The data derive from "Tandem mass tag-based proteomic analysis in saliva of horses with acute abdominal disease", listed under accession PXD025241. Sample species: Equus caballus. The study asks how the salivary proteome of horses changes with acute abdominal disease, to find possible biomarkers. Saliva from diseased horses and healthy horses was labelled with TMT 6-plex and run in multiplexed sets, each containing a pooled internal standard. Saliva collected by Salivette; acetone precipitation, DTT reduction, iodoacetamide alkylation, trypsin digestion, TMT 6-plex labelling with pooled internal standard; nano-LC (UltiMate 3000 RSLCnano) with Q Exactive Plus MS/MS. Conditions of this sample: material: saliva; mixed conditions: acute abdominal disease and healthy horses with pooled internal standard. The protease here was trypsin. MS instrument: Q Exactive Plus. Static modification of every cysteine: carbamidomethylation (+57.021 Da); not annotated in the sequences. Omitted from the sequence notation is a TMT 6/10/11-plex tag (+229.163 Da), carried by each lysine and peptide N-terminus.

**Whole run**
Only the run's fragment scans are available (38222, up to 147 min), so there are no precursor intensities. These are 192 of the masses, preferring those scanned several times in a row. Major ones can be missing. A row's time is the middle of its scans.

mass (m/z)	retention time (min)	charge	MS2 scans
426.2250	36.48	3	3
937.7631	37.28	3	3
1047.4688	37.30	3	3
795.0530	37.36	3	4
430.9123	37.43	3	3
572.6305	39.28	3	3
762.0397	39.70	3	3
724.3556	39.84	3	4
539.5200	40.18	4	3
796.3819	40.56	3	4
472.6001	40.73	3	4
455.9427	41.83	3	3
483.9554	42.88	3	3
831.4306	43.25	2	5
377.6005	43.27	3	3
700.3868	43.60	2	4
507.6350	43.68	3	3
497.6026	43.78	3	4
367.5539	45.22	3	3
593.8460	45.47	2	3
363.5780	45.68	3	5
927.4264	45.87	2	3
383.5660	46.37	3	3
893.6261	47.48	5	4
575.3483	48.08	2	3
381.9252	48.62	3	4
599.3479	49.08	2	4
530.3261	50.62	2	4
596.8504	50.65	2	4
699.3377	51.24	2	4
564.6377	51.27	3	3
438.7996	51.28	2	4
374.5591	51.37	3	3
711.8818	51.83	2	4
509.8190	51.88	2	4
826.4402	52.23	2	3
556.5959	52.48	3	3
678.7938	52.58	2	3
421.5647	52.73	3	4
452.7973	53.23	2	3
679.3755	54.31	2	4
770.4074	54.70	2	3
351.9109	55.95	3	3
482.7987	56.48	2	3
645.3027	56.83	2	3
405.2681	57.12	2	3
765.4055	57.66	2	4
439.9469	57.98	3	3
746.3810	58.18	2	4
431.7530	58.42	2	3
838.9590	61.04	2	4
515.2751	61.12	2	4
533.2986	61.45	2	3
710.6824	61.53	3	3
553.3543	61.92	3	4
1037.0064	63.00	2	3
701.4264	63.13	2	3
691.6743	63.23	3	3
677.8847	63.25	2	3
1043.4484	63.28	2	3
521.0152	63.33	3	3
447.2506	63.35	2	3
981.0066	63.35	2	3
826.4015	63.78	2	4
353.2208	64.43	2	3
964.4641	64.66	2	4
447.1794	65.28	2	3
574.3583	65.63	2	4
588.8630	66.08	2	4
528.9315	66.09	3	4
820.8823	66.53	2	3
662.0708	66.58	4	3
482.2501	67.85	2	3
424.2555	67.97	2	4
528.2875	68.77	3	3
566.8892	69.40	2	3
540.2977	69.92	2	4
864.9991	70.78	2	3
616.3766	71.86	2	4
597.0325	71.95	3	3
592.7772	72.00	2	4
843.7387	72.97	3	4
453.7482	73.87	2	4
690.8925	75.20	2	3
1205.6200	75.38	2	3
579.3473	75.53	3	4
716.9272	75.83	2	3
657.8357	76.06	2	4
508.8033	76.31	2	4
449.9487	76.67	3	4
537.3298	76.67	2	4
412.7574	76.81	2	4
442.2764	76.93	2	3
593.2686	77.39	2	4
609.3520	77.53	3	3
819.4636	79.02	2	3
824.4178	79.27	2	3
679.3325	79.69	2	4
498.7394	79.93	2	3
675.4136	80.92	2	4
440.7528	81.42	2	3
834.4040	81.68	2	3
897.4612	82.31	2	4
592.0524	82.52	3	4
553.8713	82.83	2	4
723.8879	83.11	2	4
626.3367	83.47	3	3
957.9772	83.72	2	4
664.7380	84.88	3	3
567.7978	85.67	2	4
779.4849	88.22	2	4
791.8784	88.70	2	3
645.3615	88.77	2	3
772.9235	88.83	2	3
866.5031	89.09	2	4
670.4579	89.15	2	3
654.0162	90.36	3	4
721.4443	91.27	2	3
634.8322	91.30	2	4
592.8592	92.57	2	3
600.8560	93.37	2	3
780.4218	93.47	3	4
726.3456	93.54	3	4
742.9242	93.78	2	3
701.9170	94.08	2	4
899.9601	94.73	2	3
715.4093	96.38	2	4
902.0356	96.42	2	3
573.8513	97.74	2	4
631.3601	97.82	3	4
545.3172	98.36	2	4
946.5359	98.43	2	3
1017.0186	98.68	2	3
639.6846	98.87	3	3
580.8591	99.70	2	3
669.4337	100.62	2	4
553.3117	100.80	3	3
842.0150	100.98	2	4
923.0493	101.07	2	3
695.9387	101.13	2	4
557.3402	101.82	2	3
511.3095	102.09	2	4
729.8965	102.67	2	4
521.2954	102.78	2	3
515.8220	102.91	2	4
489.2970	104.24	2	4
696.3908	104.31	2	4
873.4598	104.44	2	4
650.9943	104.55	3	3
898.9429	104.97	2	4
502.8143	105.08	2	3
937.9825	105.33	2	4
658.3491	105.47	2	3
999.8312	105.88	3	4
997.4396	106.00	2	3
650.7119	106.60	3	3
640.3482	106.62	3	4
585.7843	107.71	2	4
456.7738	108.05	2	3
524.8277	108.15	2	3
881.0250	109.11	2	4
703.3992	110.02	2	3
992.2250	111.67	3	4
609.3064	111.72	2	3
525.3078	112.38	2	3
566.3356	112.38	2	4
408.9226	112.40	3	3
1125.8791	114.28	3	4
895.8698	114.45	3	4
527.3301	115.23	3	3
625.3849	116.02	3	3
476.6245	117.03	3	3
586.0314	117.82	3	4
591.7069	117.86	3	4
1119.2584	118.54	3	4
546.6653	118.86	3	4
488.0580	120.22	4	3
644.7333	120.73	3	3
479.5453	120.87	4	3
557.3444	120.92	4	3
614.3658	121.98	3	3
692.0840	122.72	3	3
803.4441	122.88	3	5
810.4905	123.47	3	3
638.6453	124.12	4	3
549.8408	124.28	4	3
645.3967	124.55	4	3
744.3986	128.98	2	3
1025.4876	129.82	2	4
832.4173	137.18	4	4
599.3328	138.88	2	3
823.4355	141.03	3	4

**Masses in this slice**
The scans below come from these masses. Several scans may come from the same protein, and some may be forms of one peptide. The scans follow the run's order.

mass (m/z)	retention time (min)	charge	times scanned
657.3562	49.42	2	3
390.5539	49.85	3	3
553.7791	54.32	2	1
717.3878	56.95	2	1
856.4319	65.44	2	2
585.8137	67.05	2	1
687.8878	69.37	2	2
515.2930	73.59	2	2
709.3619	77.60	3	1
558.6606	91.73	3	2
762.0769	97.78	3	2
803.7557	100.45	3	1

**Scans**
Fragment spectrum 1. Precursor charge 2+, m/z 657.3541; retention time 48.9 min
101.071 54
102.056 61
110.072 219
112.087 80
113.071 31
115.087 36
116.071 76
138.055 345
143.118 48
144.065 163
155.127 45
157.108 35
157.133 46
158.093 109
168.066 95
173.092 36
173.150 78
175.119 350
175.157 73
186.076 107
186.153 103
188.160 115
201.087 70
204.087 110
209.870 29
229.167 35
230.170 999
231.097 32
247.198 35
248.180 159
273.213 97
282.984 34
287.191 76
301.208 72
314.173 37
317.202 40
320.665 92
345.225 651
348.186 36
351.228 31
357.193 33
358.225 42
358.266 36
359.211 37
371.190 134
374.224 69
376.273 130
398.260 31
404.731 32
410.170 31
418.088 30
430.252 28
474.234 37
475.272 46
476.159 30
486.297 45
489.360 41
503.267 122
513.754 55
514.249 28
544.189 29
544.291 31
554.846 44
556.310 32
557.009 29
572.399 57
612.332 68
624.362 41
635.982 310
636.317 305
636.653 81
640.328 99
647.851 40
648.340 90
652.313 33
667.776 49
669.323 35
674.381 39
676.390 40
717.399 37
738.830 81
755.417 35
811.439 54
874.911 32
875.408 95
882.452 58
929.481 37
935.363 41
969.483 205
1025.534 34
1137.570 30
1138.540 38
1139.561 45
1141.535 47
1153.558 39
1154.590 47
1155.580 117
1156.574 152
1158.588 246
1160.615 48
Assignment: GSEHTIDGIR
Estimated confidence: 99%
Fragment ions:
230.170 → cleaved tag
345.225 → y_3
175.119 → y_1
110.072 → Imm-H
969.483 → b_7
371.190 → b_5++
503.267 → b_3
158.093 → y_1-NH3
640.328 → b_4
648.340 → parent-H2O++
112.087 → Imm-R-NH3
287.191 → b_1
374.224 → b_2
612.332 → a_4
102.056 → Imm-E
513.754 → b_8++
811.439 → y_7
475.272 → a_3
674.381 → y_6
157.108 → y_1-H2O
556.310 → y_5-NH3

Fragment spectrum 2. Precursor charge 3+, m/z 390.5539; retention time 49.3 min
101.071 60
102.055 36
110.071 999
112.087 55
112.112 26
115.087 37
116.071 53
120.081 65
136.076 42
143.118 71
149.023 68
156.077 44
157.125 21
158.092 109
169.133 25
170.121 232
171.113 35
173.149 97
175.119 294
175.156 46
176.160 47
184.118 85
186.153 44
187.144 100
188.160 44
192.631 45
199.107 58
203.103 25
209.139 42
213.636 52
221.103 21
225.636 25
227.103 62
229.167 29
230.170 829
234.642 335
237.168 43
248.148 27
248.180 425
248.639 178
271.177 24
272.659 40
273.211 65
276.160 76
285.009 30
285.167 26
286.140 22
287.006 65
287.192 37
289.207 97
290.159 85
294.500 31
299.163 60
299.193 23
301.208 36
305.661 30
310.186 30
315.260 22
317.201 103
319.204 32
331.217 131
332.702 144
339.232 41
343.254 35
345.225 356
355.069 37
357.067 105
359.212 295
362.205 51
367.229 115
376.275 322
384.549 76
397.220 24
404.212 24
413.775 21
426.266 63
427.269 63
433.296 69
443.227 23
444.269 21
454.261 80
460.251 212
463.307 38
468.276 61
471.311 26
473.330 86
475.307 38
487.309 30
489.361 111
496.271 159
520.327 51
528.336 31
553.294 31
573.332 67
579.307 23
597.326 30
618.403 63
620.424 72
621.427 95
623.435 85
Against scan 1, this peptide measures about 144.05 Da lighter. The peaks in common include that scan's y_1 and y_3. Shifted by that mass, divided by the ion's charge: scan 1's b_3 to 359.212 (b_1 here), b_4 to 496.271 (b_2 here), b_5++ to 299.163 (b_3++ here).
Assignment: EHTIDGIR
Estimated confidence: 99%
Fragment ions:
110.071 → Imm-H
230.170 → cleaved tag
345.225 → y_3
359.212 → b_1
175.119 → y_1
460.251 → y_4
248.639 → b_2++
496.271 → b_2
331.217 → a_1
158.092 → y_1-NH3
290.159 → b_3-H2O++
384.549 → parent-H2O+++
573.332 → y_5
468.276 → a_2
299.163 → b_3++
112.087 → Imm-R-NH3
102.055 → Imm-E
271.177 → y_2-NH3
397.220 → y_7-H2O++
404.212 → b_5-H2O++
443.227 → y_4-NH3
579.307 → b_3-H2O
286.140 → int. IDG

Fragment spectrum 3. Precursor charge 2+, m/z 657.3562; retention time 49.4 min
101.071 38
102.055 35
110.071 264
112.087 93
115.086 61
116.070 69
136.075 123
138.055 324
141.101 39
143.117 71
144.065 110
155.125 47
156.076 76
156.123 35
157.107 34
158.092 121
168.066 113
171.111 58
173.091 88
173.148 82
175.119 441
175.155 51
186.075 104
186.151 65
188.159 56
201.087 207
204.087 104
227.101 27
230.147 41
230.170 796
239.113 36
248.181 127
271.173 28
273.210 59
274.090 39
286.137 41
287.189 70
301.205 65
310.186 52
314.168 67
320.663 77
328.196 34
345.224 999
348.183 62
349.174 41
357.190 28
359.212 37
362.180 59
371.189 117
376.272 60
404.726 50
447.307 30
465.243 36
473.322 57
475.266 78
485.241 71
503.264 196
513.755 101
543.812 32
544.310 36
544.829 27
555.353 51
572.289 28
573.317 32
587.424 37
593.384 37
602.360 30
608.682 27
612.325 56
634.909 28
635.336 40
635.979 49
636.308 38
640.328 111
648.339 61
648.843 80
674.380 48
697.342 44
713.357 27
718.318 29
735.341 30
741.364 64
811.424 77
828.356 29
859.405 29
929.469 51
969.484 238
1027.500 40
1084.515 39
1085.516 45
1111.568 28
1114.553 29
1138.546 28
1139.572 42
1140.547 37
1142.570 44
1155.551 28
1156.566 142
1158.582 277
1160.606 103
The same precursor as scan 1. Recurring here: scan 1's b_3, b_4, b_5++, b_7, b_8++, y_1, y_3 and y_6.
Assignment: GSEHTIDGIR
Estimated confidence: 98%
Fragment ions:
345.224 → y_3
230.170 → cleaved tag
175.119 → y_1
110.071 → Imm-H
969.484 → b_7
503.264 → b_3
158.092 → y_1-NH3
371.189 → b_5++
640.328 → b_4
513.755 → b_8++
112.087 → Imm-R-NH3
648.843 → parent-NH3++
475.266 → a_3
485.241 → b_7++
287.189 → b_1
741.364 → b_5
648.339 → parent-H2O++
362.180 → b_5-H2O++
612.325 → a_4
674.380 → y_6
1139.572 → b_9
286.137 → int. IDG
1027.500 → y_9
102.055 → Imm-E
328.196 → y_3-NH3
157.107 → y_1-H2O
271.173 → y_2-NH3

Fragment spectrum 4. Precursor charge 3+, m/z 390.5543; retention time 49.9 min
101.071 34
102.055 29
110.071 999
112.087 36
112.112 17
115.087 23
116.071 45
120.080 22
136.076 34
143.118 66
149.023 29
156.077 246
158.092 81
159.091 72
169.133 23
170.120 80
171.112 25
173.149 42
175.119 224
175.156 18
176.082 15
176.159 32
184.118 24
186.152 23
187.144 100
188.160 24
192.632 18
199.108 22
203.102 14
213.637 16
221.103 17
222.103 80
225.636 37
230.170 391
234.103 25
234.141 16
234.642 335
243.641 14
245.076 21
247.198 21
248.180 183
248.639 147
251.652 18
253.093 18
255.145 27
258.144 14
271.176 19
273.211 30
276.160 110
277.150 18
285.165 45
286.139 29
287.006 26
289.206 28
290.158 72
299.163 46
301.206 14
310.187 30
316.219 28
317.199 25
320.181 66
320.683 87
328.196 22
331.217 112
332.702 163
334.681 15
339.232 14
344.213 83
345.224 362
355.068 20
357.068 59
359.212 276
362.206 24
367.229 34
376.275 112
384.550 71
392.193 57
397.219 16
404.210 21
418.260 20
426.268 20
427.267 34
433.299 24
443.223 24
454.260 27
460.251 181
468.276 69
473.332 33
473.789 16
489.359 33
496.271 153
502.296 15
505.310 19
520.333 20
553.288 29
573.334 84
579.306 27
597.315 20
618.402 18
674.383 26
Same precursor as scan 2. Recurring here: scan 2's b_1, b_2, b_2++, b_3++, y_1, y_3, y_4 and y_5.
Assignment: EHTIDGIR
Estimated confidence: 99%
Fragment ions:
110.071 → Imm-H
230.170 → cleaved tag
345.224 → y_3
359.212 → b_1
175.119 → y_1
460.251 → y_4
496.271 → b_2
248.639 → b_2++
331.217 → a_1
573.334 → y_5
158.092 → y_1-NH3
290.158 → b_3-H2O++
384.550 → parent-H2O+++
468.276 → a_2
143.118 → int. GI-CO
299.163 → b_3++
112.087 → Imm-R-NH3
286.139 → int. IDG
102.055 → Imm-E
579.306 → b_3-H2O
674.383 → y_6
171.112 → int. GI
443.223 → y_4-NH3
328.196 → y_3-NH3
404.210 → b_5-H2O++
597.315 → b_3
271.176 → y_2-NH3
397.219 → y_7-H2O++

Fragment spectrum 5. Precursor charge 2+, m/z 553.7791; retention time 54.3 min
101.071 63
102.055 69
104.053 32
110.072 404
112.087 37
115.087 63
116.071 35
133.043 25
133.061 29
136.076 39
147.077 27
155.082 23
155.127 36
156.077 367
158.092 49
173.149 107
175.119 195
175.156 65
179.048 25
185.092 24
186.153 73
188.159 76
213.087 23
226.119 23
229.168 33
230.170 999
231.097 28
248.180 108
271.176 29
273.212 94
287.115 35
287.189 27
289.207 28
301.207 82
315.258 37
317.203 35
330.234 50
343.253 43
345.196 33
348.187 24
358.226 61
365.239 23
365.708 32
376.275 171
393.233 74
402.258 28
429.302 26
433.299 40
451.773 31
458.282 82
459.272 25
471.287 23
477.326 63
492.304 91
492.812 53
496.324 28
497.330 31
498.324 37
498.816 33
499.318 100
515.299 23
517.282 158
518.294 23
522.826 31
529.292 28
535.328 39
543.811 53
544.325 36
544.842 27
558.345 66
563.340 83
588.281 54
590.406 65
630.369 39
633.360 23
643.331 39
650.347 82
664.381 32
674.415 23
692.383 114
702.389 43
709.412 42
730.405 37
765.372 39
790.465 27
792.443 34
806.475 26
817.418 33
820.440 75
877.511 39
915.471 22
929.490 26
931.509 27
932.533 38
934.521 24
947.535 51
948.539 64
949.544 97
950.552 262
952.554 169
Assignment: YVAEQMH
Estimated confidence: 95%
Fragment ions:
230.170 → cleaved tag
110.072 → Imm-H
156.077 → y_1
692.383 → b_4
492.304 → b_2
563.340 → b_3
820.440 → b_5
393.233 → b_1
102.055 → Imm-E
101.071 → Imm-Q
136.076 → Imm-Y
287.115 → y_2
792.443 → a_5
104.053 → Imm-M
365.239 → a_1

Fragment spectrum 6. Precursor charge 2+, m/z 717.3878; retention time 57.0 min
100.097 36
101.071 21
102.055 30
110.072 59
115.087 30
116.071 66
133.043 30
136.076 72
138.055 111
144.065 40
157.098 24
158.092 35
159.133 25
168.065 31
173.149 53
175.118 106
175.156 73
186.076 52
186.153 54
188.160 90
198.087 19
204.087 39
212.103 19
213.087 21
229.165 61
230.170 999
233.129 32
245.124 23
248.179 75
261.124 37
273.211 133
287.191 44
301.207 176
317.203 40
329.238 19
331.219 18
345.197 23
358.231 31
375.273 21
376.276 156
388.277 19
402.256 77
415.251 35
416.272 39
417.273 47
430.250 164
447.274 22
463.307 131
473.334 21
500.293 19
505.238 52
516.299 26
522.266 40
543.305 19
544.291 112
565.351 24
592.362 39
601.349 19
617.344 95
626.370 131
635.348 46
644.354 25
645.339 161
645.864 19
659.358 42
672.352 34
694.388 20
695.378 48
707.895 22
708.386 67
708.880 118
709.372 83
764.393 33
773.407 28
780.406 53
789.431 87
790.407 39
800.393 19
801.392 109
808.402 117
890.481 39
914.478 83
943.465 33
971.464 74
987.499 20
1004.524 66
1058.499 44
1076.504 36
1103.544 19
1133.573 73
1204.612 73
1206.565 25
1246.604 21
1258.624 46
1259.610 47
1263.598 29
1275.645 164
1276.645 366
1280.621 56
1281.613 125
Assignment: AENTYYSK
Estimated confidence: 99%
Fragment ions:
230.170 → cleaved tag
301.207 → b_1
430.250 → b_2
645.339 → b_4
376.276 → y_1
273.211 → a_1
463.307 → y_2
626.370 → y_3
808.402 → b_5
544.291 → b_3
617.344 → a_4
789.431 → y_4
402.256 → a_2
971.464 → b_6
1133.573 → y_7
136.076 → Imm-Y
708.386 → parent-H2O++
1004.524 → y_6
780.406 → a_5
1058.499 → b_7
890.481 → y_5
943.465 → a_6
102.055 → Imm-E
516.299 → a_3
987.499 → y_6-NH3

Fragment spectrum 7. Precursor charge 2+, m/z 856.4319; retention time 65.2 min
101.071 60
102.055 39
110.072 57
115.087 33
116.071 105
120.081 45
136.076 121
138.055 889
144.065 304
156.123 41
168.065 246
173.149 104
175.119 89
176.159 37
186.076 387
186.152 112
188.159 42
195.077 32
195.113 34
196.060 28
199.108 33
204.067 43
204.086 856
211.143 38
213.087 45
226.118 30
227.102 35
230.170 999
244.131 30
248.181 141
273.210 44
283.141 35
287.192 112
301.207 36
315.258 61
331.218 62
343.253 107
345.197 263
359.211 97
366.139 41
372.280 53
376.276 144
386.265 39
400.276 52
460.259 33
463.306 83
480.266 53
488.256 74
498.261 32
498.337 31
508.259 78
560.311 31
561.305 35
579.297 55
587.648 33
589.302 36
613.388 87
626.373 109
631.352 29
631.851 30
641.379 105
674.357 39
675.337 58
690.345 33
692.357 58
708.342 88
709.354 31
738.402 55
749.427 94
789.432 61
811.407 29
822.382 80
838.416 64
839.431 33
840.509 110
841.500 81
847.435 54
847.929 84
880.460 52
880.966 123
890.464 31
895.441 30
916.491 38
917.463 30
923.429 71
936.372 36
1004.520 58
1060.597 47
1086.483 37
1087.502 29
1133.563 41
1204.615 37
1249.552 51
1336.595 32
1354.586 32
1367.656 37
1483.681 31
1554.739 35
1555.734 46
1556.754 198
Compared with scan 6, the neutral mass is about 278.09 Da heavier. Recurring here: that scan's y_1, y_2, y_3, y_4, y_6 and y_7. Moved by the same mass: that scan's b_1 to 579.297 (b_3 here), b_2 to 708.342 (b_4 here), b_3 to 822.382 (b_5 here), b_4 to 923.429 (b_6 here), b_5 to 1086.483 (b_7 here).
Assignment: DYAENTYYSK
Estimated confidence: 99%
Fragment ions:
230.170 → cleaved tag
345.197 → b_1
376.276 → y_1
136.076 → Imm-Y
626.373 → y_3
708.342 → b_4
847.929 → parent-NH3++
463.306 → y_2
822.382 → b_5
508.259 → b_2
923.429 → b_6
789.432 → y_4
675.337 → y_9-H2O++
1004.520 → y_6
579.297 → b_3
847.435 → parent-H2O++
480.266 → a_2
1249.552 → b_8
1133.563 → y_7
102.055 → Imm-E
1086.483 → b_7
1367.656 → y_9
1204.615 → y_8
1336.595 → b_9

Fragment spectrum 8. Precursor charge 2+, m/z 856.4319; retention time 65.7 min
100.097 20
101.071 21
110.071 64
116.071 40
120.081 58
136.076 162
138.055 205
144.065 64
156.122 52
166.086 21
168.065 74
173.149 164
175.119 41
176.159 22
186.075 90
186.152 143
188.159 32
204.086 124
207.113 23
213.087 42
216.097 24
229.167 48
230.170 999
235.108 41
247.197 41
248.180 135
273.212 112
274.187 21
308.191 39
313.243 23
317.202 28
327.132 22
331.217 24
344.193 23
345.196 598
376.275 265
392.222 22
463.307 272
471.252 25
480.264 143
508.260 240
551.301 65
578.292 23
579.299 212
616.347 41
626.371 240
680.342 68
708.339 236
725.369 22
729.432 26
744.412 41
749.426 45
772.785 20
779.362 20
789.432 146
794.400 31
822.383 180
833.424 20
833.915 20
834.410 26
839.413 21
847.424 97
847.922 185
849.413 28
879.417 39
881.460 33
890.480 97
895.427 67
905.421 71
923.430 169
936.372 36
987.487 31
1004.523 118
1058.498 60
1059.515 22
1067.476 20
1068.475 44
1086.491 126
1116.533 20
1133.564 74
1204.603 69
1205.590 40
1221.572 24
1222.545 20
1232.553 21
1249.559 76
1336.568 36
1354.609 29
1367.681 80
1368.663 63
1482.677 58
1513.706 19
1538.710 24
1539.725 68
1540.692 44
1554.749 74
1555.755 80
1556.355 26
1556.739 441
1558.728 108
Same precursor as scan 7. Shared peaks include scan 7's b_8, y_1, y_2, y_3, y_4, y_6, y_7 and y_8.
Assignment: DYAENTYYSK
Estimated confidence: 99%
Fragment ions:
230.170 → cleaved tag
345.196 → b_1
463.307 → y_2
376.275 → y_1
626.371 → y_3
508.260 → b_2
708.339 → b_4
579.299 → b_3
847.922 → parent-NH3++
822.383 → b_5
923.430 → b_6
136.076 → Imm-Y
789.432 → y_4
480.264 → a_2
1086.491 → b_7
1004.523 → y_6
890.480 → y_5
847.424 → parent-H2O++
1249.559 → b_8
1133.564 → y_7
905.421 → b_6-H2O
1204.603 → y_8
680.342 → a_4
551.301 → a_3
1058.498 → a_7
1068.475 → b_7-H2O
235.108 → int. YA
987.487 → y_6-NH3
317.202 → a_1
216.097 → int. NT
207.113 → int. YA-CO
327.132 → int. YY
1116.533 → y_7-NH3

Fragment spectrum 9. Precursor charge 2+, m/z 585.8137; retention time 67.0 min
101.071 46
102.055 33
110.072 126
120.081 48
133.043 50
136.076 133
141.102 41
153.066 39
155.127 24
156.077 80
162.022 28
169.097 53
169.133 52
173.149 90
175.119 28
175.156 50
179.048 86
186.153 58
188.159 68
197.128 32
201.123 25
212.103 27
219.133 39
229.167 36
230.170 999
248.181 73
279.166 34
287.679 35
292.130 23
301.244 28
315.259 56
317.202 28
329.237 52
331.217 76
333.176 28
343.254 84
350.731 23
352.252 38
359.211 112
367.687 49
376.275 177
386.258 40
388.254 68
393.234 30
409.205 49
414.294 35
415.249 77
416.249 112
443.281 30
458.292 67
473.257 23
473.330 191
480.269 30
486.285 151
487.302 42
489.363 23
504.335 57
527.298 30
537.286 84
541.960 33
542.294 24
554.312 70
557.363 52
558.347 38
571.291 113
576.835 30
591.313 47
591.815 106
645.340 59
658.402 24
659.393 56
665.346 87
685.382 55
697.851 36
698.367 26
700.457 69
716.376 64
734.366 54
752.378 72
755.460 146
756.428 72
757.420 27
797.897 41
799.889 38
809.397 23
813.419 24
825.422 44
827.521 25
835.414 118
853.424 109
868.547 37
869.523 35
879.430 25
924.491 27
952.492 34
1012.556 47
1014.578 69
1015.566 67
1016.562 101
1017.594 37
Assignment: YSGQSTVLS
Estimated confidence: 85%
Fragment ions:
230.170 → cleaved tag
136.076 → Imm-Y
835.414 → b_6-H2O
853.424 → b_6
665.346 → b_4
537.286 → b_3
752.378 → b_5
734.366 → b_5-H2O
101.071 → Imm-Q
219.133 → y_2
952.492 → b_7
393.234 → b_1
480.269 → b_2
201.123 → y_2-H2O

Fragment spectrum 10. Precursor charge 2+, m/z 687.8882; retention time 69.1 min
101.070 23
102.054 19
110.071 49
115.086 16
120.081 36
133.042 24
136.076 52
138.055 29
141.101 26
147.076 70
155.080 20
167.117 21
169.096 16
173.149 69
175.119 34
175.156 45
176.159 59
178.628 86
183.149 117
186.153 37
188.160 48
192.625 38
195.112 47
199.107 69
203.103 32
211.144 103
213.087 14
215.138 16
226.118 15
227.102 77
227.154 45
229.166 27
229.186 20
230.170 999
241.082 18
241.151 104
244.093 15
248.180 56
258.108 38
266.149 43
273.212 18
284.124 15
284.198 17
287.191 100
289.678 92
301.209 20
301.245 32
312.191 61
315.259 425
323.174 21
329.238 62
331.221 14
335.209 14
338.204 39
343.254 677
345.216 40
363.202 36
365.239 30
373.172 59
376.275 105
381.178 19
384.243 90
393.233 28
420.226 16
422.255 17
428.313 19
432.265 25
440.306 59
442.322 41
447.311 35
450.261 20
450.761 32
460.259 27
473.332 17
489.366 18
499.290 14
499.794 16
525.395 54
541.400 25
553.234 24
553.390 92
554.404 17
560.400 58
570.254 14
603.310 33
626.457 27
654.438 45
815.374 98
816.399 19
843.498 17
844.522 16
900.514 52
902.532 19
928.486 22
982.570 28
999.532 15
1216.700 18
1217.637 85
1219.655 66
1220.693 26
Assignment: YGSYDIAK
Estimated confidence: 55%
Fragment ions:
230.170 → cleaved tag
376.275 → y_1
815.374 → b_5
560.400 → y_3
136.076 → Imm-Y
447.311 → y_2
365.239 → a_1
393.233 → b_1
422.255 → a_2

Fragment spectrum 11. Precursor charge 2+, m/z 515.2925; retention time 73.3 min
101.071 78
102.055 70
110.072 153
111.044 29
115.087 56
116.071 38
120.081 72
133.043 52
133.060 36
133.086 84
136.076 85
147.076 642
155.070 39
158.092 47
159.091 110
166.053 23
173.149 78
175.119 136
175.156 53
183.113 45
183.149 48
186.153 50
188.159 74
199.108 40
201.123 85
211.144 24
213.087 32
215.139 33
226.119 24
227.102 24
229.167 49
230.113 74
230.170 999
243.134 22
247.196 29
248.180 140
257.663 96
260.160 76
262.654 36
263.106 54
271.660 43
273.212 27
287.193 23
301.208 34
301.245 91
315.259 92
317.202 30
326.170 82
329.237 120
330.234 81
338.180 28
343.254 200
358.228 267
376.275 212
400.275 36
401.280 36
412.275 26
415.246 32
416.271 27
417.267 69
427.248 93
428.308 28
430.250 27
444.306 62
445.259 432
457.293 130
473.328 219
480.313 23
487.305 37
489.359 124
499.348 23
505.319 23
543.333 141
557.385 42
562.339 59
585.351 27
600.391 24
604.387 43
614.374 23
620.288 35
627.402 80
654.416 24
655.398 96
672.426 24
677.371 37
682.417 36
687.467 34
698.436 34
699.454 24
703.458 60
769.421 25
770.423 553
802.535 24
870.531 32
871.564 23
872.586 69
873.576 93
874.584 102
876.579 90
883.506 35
Assignment: QSPIDLQ
Estimated confidence: 90%
Fragment ions:
230.170 → cleaved tag
147.076 → y_1
770.423 → b_5
445.259 → b_2
358.228 → b_1
655.398 → b_4
427.248 → b_2-H2O
326.170 → int. PID
330.234 → a_1
627.402 → a_4
101.071 → Imm-Q
260.160 → y_2
417.267 → a_2
883.506 → b_6
243.134 → y_2-NH3

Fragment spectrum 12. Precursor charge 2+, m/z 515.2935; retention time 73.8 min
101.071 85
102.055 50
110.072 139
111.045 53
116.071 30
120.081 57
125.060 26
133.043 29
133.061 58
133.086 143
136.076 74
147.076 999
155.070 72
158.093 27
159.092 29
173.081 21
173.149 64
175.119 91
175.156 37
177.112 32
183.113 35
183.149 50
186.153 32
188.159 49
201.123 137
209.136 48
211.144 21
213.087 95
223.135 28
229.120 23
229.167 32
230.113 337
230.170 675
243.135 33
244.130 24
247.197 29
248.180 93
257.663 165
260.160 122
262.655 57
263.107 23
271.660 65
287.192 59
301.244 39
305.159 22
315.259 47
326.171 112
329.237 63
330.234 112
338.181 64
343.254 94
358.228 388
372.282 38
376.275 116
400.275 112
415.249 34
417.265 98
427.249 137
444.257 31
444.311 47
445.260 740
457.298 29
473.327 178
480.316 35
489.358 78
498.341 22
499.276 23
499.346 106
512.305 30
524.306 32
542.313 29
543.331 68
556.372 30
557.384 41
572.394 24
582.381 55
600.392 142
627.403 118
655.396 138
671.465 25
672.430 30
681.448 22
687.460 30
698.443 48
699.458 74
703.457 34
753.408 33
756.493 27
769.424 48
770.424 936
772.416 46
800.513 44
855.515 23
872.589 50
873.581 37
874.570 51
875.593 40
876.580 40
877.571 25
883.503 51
The same precursor as scan 11. The peaks in common include scan 11's b_1, b_2, b_4, b_5, b_6, y_1 and y_2.
Assignment: QSPIDLQ
Estimated confidence: 98%
Fragment ions:
147.076 → y_1
770.424 → b_5
445.260 → b_2
230.170 → cleaved tag
358.228 → b_1
655.396 → b_4
427.249 → b_2-H2O
201.123 → int. ID-CO
260.160 → y_2
627.403 → a_4
326.171 → int. PID
330.234 → a_1
417.265 → a_2
101.071 → Imm-Q
883.503 → b_6
183.149 → int. PI-CO
243.135 → y_2-NH3
524.306 → b_3-H2O
542.313 → b_3
855.515 → a_6
229.120 → int. ID
211.144 → int. PI

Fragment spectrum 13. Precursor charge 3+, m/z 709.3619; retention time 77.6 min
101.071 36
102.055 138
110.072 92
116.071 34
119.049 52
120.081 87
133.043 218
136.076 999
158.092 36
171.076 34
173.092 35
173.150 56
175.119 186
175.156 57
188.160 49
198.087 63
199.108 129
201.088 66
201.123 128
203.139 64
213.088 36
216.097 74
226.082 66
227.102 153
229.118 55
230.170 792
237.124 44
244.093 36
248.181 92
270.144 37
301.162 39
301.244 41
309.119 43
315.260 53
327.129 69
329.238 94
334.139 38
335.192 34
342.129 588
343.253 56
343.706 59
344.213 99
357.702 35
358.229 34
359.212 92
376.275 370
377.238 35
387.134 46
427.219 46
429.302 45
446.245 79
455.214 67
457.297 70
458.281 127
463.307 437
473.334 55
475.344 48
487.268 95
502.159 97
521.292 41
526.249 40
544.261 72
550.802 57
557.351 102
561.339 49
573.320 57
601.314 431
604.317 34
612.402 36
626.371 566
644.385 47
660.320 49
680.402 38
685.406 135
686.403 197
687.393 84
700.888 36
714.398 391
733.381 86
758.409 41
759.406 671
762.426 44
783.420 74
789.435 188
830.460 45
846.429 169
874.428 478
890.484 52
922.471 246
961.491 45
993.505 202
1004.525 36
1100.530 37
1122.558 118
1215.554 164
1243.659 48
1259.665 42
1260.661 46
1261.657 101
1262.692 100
Compared with scan 7, the neutral mass is about 414.21 Da heavier. The peaks in common include that scan's y_1, y_2, y_3, y_4 and y_6. Shifted by that mass: that scan's b_1 to 759.406 (b_5 here), b_2 to 922.471 (b_6 here), b_3 to 993.505 (b_7 here), b_4 to 1122.558 (b_8 here).
Assignment: VEVSDYAENTYYSK
Estimated confidence: 99%
Fragment ions:
136.076 → Imm-Y
230.170 → cleaved tag
759.406 → b_5
626.371 → y_3
463.307 → y_2
376.275 → y_1
922.471 → b_6
993.505 → b_7
789.435 → y_4
102.055 → Imm-E
458.281 → b_2
1122.558 → b_8
557.351 → b_3
329.238 → b_1
890.484 → y_5
644.385 → b_4
301.244 → a_1
1004.525 → y_6

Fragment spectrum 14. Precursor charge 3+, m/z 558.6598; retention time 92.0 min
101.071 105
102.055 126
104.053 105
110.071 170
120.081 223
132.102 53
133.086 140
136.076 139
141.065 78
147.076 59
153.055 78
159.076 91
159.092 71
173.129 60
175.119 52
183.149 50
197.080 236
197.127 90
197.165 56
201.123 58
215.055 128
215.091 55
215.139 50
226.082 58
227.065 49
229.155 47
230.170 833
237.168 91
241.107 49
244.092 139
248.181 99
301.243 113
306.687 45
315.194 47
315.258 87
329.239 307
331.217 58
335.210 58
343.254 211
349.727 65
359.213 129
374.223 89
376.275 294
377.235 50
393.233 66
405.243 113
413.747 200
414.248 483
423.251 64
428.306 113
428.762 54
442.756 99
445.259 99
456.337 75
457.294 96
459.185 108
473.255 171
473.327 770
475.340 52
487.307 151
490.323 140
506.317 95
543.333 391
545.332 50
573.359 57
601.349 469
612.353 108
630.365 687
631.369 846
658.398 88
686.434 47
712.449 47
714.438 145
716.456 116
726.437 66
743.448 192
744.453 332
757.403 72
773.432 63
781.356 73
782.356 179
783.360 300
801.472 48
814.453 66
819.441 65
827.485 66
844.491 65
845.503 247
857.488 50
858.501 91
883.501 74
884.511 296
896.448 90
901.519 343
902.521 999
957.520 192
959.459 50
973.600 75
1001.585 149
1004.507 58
Assignment: SGLNIQDMLPK
Estimated confidence: 80%
Fragment ions:
230.170 → cleaved tag
473.327 → y_2
601.349 → b_4
376.275 → y_1
957.520 → b_7
487.307 → b_3
714.438 → b_5
104.053 → Imm-M
101.071 → Imm-Q
237.168 → y_2++
374.223 → b_2
573.359 → a_4
686.434 → a_5

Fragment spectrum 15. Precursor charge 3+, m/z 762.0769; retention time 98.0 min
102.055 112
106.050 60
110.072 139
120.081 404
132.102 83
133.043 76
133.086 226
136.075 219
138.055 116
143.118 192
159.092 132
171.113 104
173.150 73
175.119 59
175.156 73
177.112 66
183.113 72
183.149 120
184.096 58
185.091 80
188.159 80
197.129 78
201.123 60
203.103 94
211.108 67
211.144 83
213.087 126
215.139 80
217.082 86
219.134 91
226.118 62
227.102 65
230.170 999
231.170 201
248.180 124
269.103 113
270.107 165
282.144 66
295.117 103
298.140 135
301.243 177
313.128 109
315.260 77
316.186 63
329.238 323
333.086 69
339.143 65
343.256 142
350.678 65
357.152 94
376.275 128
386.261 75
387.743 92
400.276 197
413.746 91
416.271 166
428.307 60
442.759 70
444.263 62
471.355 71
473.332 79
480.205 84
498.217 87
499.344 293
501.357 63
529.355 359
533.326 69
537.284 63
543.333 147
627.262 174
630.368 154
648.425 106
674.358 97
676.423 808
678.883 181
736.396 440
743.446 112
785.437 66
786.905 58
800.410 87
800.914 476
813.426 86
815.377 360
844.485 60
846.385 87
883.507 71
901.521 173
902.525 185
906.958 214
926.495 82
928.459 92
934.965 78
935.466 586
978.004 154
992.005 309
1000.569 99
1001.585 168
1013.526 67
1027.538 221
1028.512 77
Assignment: YGSYDIAKDEPDGLAVL
Estimated confidence: 99%
Fragment ions:
230.170 → cleaved tag
935.466 → b_13++
800.914 → b_10++
736.396 → b_9++
815.377 → b_5
992.005 → b_14++
1027.538 → b_15++
136.075 → Imm-Y
906.958 → b_12++
231.170 → y_2
678.883 → b_8++
270.107 → int. PDG
102.055 → Imm-E
928.459 → b_6
813.426 → y_8
132.102 → y_1
537.284 → b_3

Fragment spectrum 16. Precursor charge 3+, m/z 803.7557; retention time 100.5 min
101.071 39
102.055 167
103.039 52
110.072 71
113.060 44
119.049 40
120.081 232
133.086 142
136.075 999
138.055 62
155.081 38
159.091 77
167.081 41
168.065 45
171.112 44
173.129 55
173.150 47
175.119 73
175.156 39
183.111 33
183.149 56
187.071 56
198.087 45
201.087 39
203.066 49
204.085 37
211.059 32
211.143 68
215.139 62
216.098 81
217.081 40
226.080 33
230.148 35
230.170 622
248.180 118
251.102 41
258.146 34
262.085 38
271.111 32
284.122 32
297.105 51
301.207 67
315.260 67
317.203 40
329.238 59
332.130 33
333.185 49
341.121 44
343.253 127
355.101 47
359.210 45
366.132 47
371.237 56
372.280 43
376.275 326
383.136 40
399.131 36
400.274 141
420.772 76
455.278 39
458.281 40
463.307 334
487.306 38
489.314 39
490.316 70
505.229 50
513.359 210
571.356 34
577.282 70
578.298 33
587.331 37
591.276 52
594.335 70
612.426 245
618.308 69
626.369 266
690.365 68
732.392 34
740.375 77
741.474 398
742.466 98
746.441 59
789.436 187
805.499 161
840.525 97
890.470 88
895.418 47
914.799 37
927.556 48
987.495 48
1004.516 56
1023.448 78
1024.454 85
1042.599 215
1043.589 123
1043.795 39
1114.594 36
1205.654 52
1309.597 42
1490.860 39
Against scan 13, this peptide measures about 283.18 Da heavier. Recurring here: that scan's y_1, y_2, y_3, y_4, y_5 and y_6. Shifted by that mass: scan 13's b_1 to 612.426 (b_4 here), b_2 to 741.474 (b_5 here), b_3 to 840.525 (b_6 here), b_4 to 927.556 (b_7 here), b_5 to 1042.599 (b_8 here).
Assignment: AVLVEVSDYAENTYYSK
Estimated confidence: 99%
Fragment ions:
136.075 → Imm-Y
230.170 → cleaved tag
741.474 → b_5
463.307 → y_2
376.275 → y_1
626.369 → y_3
612.426 → b_4
1042.599 → b_8
513.359 → b_3
789.436 → y_4
102.055 → Imm-E
400.274 → b_2
840.525 → b_6
890.470 → y_5
216.098 → int. NT
301.207 → b_1
1004.516 → y_6
1205.654 → b_9
203.066 → int. SD
927.556 → b_7
987.495 → y_6-NH3
198.087 → int. NT-H2O
372.280 → a_2
251.102 → int. YS
201.087 → int. AE

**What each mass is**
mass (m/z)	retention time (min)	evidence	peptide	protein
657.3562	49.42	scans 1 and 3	GSEHTIDGIR	CA6
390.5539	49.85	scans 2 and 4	EHTIDGIR	CA6
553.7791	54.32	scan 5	YVAEQMH	CA6
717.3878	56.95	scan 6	AENTYYSK	CA6
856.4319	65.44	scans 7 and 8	DYAENTYYSK	CA6
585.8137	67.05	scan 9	YSGQSTVLS	CA6
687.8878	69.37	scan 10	YGSYDIAK (uncertain)	CA6, if the peptide is right
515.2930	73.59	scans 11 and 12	QSPIDLQ	CA6
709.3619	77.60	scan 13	VEVSDYAENTYYSK	CA6
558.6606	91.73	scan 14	SGLNIQDMLPK (uncertain)	CA6, if the peptide is right
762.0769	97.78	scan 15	YGSYDIAKDEPDGLAVL	CA6
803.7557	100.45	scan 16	AVLVEVSDYAENTYYSK	CA6

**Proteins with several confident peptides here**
- Scans 1, 2, 3, 4, 5, 6, 7, 8, 9, 11, 12, 13, 15 and 16: 10 peptides of Carbonic anhydrase (CA6, B7X749). These scans cover residues 45-51, 103-109, 121-130, 144-177 and 187-195 of its 319 residues. Scans 10 and 14 may belong here too.